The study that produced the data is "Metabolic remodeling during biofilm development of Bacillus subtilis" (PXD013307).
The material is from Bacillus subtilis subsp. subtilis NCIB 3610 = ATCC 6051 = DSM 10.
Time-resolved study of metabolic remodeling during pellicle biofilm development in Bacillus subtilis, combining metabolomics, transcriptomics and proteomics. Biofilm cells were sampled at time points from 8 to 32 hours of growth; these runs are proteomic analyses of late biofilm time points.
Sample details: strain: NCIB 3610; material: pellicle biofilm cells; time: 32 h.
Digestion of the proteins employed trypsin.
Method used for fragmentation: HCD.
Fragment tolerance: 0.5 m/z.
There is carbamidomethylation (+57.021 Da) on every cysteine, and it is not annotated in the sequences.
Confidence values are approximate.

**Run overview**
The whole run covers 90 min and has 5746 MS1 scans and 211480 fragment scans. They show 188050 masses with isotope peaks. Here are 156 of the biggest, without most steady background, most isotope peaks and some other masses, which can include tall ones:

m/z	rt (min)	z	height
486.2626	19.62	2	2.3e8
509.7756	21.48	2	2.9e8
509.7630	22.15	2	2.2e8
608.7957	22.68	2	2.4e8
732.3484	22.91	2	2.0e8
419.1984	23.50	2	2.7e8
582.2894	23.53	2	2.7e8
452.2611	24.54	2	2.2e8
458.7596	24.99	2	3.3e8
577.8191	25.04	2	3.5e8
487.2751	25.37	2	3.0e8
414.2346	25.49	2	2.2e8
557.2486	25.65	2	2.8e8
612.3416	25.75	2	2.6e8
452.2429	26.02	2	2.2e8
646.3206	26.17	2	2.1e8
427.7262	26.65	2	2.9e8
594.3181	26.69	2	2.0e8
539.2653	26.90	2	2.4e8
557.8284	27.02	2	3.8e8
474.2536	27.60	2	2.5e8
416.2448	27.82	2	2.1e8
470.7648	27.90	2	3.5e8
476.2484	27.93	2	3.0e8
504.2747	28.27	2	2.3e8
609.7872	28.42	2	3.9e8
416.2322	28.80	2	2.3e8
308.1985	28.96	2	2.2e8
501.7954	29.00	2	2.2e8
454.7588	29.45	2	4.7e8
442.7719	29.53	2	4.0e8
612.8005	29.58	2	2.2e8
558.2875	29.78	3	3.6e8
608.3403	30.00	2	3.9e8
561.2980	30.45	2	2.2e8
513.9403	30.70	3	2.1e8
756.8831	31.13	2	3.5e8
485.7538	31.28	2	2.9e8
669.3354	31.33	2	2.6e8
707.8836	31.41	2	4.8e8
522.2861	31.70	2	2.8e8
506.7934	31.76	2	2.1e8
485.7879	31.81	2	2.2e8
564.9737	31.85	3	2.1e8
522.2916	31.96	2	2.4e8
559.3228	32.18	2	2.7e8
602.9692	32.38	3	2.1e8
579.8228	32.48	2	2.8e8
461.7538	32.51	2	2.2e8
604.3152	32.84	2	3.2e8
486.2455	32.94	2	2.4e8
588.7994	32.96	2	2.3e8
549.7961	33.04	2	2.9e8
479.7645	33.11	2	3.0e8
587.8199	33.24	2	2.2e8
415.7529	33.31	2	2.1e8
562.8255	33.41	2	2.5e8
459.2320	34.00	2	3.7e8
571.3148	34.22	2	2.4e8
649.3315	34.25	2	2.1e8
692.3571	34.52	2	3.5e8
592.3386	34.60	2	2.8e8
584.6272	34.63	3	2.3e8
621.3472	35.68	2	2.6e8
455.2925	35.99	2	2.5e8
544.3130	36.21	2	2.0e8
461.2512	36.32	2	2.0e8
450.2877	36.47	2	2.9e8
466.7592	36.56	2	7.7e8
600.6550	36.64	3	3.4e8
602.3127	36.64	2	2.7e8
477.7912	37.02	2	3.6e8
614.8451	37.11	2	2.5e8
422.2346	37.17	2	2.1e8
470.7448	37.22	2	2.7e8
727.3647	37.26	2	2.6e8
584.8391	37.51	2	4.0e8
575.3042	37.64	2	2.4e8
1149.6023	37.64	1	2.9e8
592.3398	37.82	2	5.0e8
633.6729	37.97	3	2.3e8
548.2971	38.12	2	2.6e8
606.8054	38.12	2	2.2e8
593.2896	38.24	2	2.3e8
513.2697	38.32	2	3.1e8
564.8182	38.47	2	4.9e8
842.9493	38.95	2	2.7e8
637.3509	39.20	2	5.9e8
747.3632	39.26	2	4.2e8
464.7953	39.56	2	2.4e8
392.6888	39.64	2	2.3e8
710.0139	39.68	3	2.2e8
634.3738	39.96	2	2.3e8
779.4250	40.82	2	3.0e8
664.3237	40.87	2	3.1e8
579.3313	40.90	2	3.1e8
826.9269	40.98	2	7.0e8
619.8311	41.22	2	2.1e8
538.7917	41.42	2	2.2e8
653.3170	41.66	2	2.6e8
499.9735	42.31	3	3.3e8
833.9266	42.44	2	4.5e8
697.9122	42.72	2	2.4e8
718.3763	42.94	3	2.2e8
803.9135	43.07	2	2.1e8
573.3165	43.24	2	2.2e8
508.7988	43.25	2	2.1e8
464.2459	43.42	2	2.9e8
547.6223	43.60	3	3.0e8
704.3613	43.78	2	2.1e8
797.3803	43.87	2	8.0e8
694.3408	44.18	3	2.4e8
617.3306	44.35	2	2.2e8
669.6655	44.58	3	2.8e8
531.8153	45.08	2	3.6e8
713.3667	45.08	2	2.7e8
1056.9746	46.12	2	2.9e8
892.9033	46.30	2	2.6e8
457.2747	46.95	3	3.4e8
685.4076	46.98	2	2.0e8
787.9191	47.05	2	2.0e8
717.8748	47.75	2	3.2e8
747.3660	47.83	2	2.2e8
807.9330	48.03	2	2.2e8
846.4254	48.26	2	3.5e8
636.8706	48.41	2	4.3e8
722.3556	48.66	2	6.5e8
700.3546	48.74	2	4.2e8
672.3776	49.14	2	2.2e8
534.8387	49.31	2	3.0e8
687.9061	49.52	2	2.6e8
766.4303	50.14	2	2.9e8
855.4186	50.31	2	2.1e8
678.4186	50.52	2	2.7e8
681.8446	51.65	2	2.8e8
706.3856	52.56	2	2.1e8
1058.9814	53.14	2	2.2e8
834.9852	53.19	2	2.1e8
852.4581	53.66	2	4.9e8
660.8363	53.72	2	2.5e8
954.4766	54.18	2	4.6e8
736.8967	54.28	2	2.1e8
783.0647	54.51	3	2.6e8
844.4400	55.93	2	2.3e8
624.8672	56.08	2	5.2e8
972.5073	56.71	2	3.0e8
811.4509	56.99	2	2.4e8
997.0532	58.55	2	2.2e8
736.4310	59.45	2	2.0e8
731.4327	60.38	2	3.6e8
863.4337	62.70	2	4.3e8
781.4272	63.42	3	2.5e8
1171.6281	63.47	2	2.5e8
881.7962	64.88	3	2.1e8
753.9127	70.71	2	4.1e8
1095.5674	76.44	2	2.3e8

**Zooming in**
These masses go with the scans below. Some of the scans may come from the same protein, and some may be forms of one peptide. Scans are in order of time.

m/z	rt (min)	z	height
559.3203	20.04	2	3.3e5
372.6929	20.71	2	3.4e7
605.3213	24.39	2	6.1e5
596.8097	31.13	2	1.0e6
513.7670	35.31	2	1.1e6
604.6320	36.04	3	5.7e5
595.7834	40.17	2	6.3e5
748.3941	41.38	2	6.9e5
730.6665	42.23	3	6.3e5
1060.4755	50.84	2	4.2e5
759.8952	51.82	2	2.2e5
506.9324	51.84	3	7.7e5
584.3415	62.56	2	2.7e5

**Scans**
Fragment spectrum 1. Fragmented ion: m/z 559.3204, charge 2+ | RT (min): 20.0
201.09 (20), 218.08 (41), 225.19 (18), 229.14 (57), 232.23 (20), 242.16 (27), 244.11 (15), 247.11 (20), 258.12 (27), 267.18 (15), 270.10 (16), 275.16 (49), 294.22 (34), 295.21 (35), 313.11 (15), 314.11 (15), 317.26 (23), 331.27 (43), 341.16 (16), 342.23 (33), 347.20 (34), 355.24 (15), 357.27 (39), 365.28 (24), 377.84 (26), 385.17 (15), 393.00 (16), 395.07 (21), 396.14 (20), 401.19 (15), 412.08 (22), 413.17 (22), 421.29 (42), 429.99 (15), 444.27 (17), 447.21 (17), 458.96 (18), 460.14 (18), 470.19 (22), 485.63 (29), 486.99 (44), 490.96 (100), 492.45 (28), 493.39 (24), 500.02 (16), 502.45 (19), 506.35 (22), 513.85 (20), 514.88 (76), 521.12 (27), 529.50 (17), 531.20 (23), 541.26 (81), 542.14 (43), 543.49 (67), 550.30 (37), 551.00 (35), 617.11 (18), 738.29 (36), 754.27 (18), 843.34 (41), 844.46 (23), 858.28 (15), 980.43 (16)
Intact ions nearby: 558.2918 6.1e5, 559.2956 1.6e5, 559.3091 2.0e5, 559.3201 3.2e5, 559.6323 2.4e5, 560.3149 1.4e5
Peak labels: no ion series assigned
Sequences that fit: none found

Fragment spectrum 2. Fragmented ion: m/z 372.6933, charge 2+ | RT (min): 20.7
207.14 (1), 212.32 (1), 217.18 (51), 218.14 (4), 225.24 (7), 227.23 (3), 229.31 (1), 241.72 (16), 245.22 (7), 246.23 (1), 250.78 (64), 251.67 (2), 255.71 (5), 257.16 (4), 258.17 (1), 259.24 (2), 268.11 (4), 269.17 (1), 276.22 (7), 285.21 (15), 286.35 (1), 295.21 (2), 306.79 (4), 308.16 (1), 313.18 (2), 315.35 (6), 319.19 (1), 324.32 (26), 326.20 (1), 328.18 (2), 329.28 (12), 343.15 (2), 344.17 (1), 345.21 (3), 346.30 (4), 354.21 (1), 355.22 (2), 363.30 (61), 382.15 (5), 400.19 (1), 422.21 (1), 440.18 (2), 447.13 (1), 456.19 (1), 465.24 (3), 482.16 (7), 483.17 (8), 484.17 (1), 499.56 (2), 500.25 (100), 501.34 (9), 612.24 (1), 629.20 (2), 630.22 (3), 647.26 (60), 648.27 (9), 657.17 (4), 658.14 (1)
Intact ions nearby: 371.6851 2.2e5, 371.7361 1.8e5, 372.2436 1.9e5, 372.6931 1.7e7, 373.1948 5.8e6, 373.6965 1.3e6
Peak labels: no ion series assigned
Sequences that fit: unassigned

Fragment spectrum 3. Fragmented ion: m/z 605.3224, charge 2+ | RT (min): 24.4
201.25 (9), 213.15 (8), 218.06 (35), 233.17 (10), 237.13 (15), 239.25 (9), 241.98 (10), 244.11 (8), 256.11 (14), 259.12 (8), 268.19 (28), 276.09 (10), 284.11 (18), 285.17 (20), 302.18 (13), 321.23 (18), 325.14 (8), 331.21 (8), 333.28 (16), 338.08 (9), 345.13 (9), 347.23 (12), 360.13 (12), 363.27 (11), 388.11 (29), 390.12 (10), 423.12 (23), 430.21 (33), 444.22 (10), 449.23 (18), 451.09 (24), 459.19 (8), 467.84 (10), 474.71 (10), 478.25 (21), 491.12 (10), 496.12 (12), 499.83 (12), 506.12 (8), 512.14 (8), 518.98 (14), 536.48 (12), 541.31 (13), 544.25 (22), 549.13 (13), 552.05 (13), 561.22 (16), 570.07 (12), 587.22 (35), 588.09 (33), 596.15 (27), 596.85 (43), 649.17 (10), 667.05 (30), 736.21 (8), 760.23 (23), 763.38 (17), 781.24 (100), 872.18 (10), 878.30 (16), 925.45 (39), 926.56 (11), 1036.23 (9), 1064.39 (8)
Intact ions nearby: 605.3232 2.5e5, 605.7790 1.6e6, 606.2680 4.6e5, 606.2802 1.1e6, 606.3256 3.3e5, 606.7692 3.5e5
Peak labels:
y_2 +YR: 338.08
y_4 +VV: 536.48
y_5^2 +E: 333.28
y_7 +PY: 925.45
y_8^2 +R: 541.31
b_2 +QR: 285.17
b_2-NH3: 268.19
y_7 M+1: 926.56
Sequences that fit:
- QRPYEVVYR	about even
Protein: Uncharacterized membrane protein YlbC (ylbC, O34586), if the peptide is right

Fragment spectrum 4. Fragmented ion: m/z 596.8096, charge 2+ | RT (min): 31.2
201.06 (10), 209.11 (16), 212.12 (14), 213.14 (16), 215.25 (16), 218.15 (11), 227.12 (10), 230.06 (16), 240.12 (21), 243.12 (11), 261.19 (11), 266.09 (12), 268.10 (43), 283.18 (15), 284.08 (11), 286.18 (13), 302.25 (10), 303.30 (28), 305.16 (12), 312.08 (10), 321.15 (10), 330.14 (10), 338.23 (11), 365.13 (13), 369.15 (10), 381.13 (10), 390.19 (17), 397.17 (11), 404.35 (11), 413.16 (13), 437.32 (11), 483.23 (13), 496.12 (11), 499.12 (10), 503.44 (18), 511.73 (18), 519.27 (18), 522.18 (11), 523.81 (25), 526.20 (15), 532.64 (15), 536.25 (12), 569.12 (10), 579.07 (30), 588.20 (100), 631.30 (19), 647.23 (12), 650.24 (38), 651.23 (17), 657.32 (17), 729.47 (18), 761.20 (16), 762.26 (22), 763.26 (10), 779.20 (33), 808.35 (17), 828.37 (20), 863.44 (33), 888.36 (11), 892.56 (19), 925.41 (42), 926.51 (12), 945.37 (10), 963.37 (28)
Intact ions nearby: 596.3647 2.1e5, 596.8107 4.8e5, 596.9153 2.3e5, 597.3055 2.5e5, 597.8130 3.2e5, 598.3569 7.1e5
Peak labels:
y_2 +YR: 338.23
y_3 +V: 437.32
y_4 +V: 536.25
y_6 +YE: 828.37
y_7 +P: 925.41
b_2 +[-17.0265]-QR: 268.10
b_3 +P: 365.13
b_5 +YE: 657.32
y_2-NH3: 321.15
a_2: 240.12
parent-H2O^2: 588.20
y_7 M+1: 926.51
Sequences that fit:
- [-17.0265]-QRPYEVVYR	almost certain
Protein: Uncharacterized membrane protein YlbC (ylbC, O34586)

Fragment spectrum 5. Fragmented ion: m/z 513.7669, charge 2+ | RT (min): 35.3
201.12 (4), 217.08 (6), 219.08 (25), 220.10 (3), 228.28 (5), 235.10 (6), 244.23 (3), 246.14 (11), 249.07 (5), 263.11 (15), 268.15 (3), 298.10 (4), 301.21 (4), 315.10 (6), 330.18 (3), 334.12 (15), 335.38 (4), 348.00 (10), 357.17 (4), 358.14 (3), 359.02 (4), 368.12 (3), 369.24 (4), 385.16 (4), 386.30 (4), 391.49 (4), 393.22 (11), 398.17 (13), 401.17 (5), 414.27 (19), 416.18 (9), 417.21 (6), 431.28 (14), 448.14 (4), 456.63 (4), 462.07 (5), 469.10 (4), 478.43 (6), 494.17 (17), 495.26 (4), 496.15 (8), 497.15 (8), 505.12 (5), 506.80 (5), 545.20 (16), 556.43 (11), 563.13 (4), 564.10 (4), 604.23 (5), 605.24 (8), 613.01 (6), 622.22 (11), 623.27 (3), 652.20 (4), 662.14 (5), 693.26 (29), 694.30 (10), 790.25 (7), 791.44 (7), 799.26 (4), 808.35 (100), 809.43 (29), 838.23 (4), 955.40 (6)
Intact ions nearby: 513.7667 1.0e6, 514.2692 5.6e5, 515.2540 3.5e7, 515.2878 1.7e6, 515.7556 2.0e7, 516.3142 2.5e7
Peak labels:
y_2 +VK: 246.14
y_3 +F: 393.22
y_4 +T: 494.17
y_5 +Q: 622.22
y_6 +A: 693.26
y_7 +D: 808.35
y_8 +F: 955.40
b_2 +AF: 219.08
b_3 +D: 334.12
y_5-H2O: 604.23
y_5-NH3: 605.24
b_2-H2O: 201.12
y_4 M+1: 495.26
y_5 M+1: 623.27
y_6 M+1: 694.30
y_7 M+1: 809.43
Sequences that fit:
- AFDAQTFVK	almost certain
Protein: Uncharacterized membrane protein YlbC (ylbC, O34586)

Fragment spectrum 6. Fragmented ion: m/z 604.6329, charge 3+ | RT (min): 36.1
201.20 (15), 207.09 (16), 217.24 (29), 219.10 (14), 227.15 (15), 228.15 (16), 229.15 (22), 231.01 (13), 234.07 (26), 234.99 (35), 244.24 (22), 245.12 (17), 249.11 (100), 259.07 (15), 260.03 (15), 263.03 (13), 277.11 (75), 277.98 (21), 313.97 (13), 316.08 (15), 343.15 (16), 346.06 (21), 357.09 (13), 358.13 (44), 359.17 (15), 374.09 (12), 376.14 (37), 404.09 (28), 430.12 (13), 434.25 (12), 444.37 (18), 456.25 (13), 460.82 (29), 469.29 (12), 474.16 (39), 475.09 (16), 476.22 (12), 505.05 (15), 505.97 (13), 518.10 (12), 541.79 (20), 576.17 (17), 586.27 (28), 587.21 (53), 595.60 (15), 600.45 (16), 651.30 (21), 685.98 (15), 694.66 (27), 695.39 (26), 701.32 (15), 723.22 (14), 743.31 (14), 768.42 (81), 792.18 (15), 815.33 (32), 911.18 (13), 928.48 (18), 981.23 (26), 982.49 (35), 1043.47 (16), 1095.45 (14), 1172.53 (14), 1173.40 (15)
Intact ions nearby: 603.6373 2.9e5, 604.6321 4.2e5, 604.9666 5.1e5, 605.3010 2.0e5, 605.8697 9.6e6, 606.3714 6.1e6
Peak labels:
y_4: 444.37
y_5 +R: 600.45
y_6 +T: 701.32
y_7 +N: 815.33
y_8 +I: 928.48
y_9 +D: 1043.47
y_10 +E: 1172.53
y_10^2: 587.21
y_11^2 +E: 651.30
y_12^2 +S: 694.66
y_13^2 +F: 768.42
b_2 +FE: 277.11
y_2-H2O: 228.15
y_2-NH3: 229.15
b_2-H2O: 259.07
a_2: 249.11
Sequences that fit:
- FEFSEEDINTRPTVK	almost certain
Protein: Uncharacterized membrane protein YlbC (ylbC, O34586)

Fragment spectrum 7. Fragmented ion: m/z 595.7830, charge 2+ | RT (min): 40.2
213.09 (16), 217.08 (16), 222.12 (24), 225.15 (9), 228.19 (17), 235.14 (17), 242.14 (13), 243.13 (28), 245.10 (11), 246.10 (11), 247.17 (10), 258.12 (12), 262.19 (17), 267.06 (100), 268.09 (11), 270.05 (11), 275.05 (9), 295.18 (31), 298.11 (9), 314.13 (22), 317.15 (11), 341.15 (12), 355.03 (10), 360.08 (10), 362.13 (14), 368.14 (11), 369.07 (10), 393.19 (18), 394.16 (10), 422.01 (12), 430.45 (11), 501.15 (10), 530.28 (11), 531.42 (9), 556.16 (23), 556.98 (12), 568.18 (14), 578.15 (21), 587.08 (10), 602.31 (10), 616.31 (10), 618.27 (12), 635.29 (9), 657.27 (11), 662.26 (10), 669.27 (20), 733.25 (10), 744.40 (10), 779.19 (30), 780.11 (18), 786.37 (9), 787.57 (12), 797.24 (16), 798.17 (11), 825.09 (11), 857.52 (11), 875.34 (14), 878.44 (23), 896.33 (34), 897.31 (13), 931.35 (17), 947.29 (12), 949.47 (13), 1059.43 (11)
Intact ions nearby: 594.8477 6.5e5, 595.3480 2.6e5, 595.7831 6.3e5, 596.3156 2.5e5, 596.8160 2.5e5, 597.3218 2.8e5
Peak labels:
y_2 +DK: 262.19
y_3 +M: 393.19
y_4 +Y: 556.16
y_5 +L: 669.27
y_6 +Q: 797.24
y_7 +V: 896.33
y_8 +Y: 1059.43
y_8^2: 530.28
b_2 +MY: 295.18
b_5 +VQL: 635.29
y_2-NH3: 245.10
y_7-H2O: 878.44
b_5-NH3: 618.27
a_2: 267.06
y_7 M+1: 897.31
Sequences that fit:
- MYVQLYMDK	almost certain
Protein: Uncharacterized membrane protein YlbC (ylbC, O34586)

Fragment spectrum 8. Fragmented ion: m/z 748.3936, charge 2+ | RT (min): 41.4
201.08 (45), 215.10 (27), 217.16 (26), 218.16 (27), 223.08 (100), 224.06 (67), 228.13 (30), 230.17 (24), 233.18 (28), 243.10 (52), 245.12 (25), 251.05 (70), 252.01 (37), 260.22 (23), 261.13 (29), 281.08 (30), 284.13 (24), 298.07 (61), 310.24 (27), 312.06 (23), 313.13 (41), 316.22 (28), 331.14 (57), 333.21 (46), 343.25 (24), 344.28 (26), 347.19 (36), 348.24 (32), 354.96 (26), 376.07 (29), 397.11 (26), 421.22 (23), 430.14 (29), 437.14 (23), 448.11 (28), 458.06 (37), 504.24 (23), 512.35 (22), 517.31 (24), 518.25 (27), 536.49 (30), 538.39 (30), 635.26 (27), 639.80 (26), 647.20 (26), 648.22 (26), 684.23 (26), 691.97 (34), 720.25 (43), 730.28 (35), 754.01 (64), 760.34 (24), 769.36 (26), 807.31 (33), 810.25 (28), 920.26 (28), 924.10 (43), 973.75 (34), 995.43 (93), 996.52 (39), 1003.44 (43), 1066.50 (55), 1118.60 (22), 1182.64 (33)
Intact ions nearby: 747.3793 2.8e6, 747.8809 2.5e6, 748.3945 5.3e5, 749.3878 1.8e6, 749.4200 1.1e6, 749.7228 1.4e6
Peak labels:
y_2 +YK: 310.24
y_4 +VE: 538.39
y_6^2 +VN: 376.07
y_8 +PF: 995.43
y_9 +A: 1066.50
y_11^2 +QV: 647.20
b_3 +TTQ: 331.14
b_4 +V: 430.14
y_3-H2O: 421.22
y_5-NH3: 635.26
b_3-H2O: 313.13
y_8 M+1: 996.52
Sequences that fit:
- TTQVAPFVNVEYK	highly likely
Protein: Uncharacterized membrane protein YlbC (ylbC, O34586)

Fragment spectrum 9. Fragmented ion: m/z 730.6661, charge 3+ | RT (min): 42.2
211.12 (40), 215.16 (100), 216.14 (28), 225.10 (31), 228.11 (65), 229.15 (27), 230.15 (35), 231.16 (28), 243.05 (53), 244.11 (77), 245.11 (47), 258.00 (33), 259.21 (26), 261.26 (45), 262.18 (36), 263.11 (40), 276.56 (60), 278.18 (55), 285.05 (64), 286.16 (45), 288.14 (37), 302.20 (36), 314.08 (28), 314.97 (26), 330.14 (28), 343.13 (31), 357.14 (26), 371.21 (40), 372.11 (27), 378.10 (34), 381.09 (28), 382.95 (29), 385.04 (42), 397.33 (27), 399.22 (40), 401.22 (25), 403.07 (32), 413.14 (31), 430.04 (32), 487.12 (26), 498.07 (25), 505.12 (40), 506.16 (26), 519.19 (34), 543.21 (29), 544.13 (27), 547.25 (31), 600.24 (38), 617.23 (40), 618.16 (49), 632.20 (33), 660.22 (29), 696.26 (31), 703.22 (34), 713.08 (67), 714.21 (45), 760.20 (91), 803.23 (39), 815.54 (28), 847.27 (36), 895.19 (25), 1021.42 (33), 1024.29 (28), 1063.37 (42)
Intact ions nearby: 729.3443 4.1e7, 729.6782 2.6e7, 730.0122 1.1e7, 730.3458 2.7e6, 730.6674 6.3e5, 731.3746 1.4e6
Peak labels:
y_2 +MK: 278.18
y_7: 803.23
y_9 +AF: 1021.42
y_14^2: 760.20
b_2 +LE: 243.05
a_2: 215.16
a_3: 401.22
Sequences that fit:
- LEWDQPTAEVAFGHSEDMK	highly likely
Protein: Uncharacterized membrane protein YlbC (ylbC, O34586)

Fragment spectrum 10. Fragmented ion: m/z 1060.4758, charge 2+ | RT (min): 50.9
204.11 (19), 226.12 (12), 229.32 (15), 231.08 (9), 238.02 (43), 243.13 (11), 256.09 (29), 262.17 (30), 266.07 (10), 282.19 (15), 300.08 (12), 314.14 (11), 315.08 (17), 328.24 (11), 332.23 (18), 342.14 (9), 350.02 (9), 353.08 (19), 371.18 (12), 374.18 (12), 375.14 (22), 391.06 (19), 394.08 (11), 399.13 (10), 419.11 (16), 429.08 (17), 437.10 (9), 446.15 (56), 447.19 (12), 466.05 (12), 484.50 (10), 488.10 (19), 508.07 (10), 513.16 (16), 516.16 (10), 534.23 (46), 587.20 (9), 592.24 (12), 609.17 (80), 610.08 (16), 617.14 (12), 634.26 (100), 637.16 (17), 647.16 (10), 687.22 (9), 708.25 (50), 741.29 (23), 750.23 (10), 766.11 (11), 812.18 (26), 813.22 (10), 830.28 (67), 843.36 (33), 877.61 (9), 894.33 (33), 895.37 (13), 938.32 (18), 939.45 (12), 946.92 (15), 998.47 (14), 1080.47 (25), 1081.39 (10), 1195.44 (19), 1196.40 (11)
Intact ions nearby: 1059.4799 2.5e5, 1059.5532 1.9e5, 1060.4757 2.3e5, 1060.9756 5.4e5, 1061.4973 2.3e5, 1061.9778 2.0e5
Peak labels:
y_2 +GK: 204.11
y_3 +Q: 332.23
y_4 +N: 446.15
y_5 +Y: 609.17
y_6 +V: 708.25
y_7 +W: 894.33
y_8 +W: 1080.47
y_9 +D: 1195.44
b_6: 647.16
y_3-H2O: 314.14
y_3-NH3: 315.08
y_4-NH3: 429.08
b_5-H2O: 466.05
y_4 M+1: 447.19
y_5 M+1: 610.08
y_7 M+1: 895.37
y_8 M+1: 1081.39
y_9 M+1: 1196.40
Sequences that fit:
- IDPSAYDYDWWVYNQGK	almost certain
Protein: Uncharacterized membrane protein YlbC (ylbC, O34586)

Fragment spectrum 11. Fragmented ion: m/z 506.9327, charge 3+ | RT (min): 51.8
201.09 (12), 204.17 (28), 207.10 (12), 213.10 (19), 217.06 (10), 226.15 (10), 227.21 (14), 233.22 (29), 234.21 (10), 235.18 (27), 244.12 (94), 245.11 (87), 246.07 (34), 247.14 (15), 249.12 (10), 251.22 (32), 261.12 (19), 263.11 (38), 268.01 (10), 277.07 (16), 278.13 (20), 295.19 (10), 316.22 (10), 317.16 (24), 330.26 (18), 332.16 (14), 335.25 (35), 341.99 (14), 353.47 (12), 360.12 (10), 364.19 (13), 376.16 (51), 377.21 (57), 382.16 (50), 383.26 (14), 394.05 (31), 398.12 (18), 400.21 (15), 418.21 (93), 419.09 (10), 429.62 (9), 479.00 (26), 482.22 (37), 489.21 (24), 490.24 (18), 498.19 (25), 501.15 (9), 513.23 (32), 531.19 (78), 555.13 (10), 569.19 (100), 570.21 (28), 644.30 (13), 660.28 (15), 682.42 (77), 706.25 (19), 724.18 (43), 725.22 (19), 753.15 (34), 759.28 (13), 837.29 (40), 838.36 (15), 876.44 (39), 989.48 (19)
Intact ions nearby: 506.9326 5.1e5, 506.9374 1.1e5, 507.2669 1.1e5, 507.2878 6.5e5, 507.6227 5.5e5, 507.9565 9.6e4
Peak labels:
y_2 +GK: 204.17
y_3 +M: 335.25
y_4 +F: 482.22
y_5 +S: 569.19
y_6 +L: 682.42
y_7^2 +L: 398.12
b_2 +IH: 251.22
b_3 +M: 382.16
b_7: 724.18
b_8 +L: 837.29
y_3-H2O: 317.16
b_3-H2O: 364.19
parent-H2O^3: 501.15
b_3 M+1: 383.26
y_5 M+1: 570.21
b_7 M+1: 725.22
b_8 M+1: 838.36
Sequences that fit:
- IHMPTSGLLSFMGK	almost certain
Protein: Uncharacterized membrane protein YlbC (ylbC, O34586)

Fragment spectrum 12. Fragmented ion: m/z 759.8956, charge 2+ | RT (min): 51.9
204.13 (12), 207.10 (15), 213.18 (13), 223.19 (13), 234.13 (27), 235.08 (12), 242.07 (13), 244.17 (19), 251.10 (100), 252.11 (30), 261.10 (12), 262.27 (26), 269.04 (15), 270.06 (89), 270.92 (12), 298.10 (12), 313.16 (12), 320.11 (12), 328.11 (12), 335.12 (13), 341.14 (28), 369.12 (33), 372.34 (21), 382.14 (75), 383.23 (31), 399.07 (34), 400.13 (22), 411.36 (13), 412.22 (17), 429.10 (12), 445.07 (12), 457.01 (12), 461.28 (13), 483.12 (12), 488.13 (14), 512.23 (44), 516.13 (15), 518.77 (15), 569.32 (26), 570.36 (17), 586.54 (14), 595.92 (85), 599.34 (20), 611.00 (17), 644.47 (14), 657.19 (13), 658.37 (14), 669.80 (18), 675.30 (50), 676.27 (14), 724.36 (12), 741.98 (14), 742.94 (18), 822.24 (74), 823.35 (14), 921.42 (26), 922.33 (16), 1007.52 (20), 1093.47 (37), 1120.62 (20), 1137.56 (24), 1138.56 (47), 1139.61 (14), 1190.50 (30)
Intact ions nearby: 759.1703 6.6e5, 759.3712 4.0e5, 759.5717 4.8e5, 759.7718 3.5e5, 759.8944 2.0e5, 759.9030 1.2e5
Same neutral mass as scan 11, at another charge and at about the same time. Recurring here: that scan's b_2, b_3, b_7, y_2, y_3 and y_5.
Peak labels:
y_2 +GK: 204.13
y_3 +M: 335.12
y_5 +SF: 569.32
y_11: 1137.56
b_2 +IH: 251.10
b_3 +M: 382.14
b_7: 724.36
y_9-H2O: 921.42
b_4-H2O: 461.28
a_2: 223.19
y_9-H2O M+1: 922.33
Sequences that fit:
- IHMPTSGLLSFMGK	highly likely
Protein: Uncharacterized membrane protein YlbC (ylbC, O34586)

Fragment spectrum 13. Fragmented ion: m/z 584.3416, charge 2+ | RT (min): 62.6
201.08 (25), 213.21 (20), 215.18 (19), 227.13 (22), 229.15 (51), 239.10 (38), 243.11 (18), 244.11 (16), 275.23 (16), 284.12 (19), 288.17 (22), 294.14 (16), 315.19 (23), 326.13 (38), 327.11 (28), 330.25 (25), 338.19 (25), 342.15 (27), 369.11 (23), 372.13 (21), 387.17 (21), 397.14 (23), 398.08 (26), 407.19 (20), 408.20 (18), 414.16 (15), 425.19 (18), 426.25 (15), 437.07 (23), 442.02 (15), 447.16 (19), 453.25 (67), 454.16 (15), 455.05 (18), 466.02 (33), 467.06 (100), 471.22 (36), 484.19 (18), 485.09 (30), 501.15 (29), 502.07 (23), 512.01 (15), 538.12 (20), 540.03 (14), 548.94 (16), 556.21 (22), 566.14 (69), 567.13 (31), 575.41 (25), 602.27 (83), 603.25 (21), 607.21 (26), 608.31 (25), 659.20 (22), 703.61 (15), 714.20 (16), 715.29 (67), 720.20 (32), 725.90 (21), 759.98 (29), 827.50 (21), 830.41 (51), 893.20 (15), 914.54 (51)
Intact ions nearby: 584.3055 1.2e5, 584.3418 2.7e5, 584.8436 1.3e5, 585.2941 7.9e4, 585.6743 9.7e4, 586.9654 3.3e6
Peak labels:
y_2 +IR: 288.17
y_3 +V: 387.17
y_4 +N: 501.15
y_5 +T: 602.27
y_6 +L: 715.29
y_7 +D: 830.41
b_3 +[-17.0265]-QIL: 338.19
b_4 +D: 453.25
b_5 +L: 566.14
y_3-H2O: 369.11
y_4-NH3: 484.19
a_4: 425.19
parent-H2O^2: 575.41
b_4 M+1: 454.16
b_5 M+1: 567.13
y_5 M+1: 603.25
Sequences that fit:
- [-17.0265]-QILDLTNVIR	almost certain
Protein: Uncharacterized membrane protein YlbC (ylbC, O34586)

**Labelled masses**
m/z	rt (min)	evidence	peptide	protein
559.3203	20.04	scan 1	no label	-
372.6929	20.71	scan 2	no label	-
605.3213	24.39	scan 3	QRPYEVVYR (uncertain)	ylbC, if the peptide is right
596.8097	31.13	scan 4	[-17.0265]-QRPYEVVYR	ylbC
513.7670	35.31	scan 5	AFDAQTFVK	ylbC
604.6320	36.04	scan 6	FEFSEEDINTRPTVK	ylbC
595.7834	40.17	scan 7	MYVQLYMDK	ylbC
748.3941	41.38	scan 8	TTQVAPFVNVEYK	ylbC
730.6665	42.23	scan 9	LEWDQPTAEVAFGHSEDMK	ylbC
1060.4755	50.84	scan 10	IDPSAYDYDWWVYNQGK	ylbC
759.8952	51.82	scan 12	IHMPTSGLLSFMGK	ylbC
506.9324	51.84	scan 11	IHMPTSGLLSFMGK	ylbC
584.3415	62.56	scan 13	[-17.0265]-QILDLTNVIR	ylbC

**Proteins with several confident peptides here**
- Scans 4, 5, 6, 7, 8, 9, 10, 11, 12 and 13: 9 peptides of Uncharacterized membrane protein YlbC (ylbC, O34586). These scans cover residues 50-63, 78-94, 134-146, 152-166, 170-178, 188-205, 229-238 and 246-264 of its 346 residues. Scan 3 may belong here too.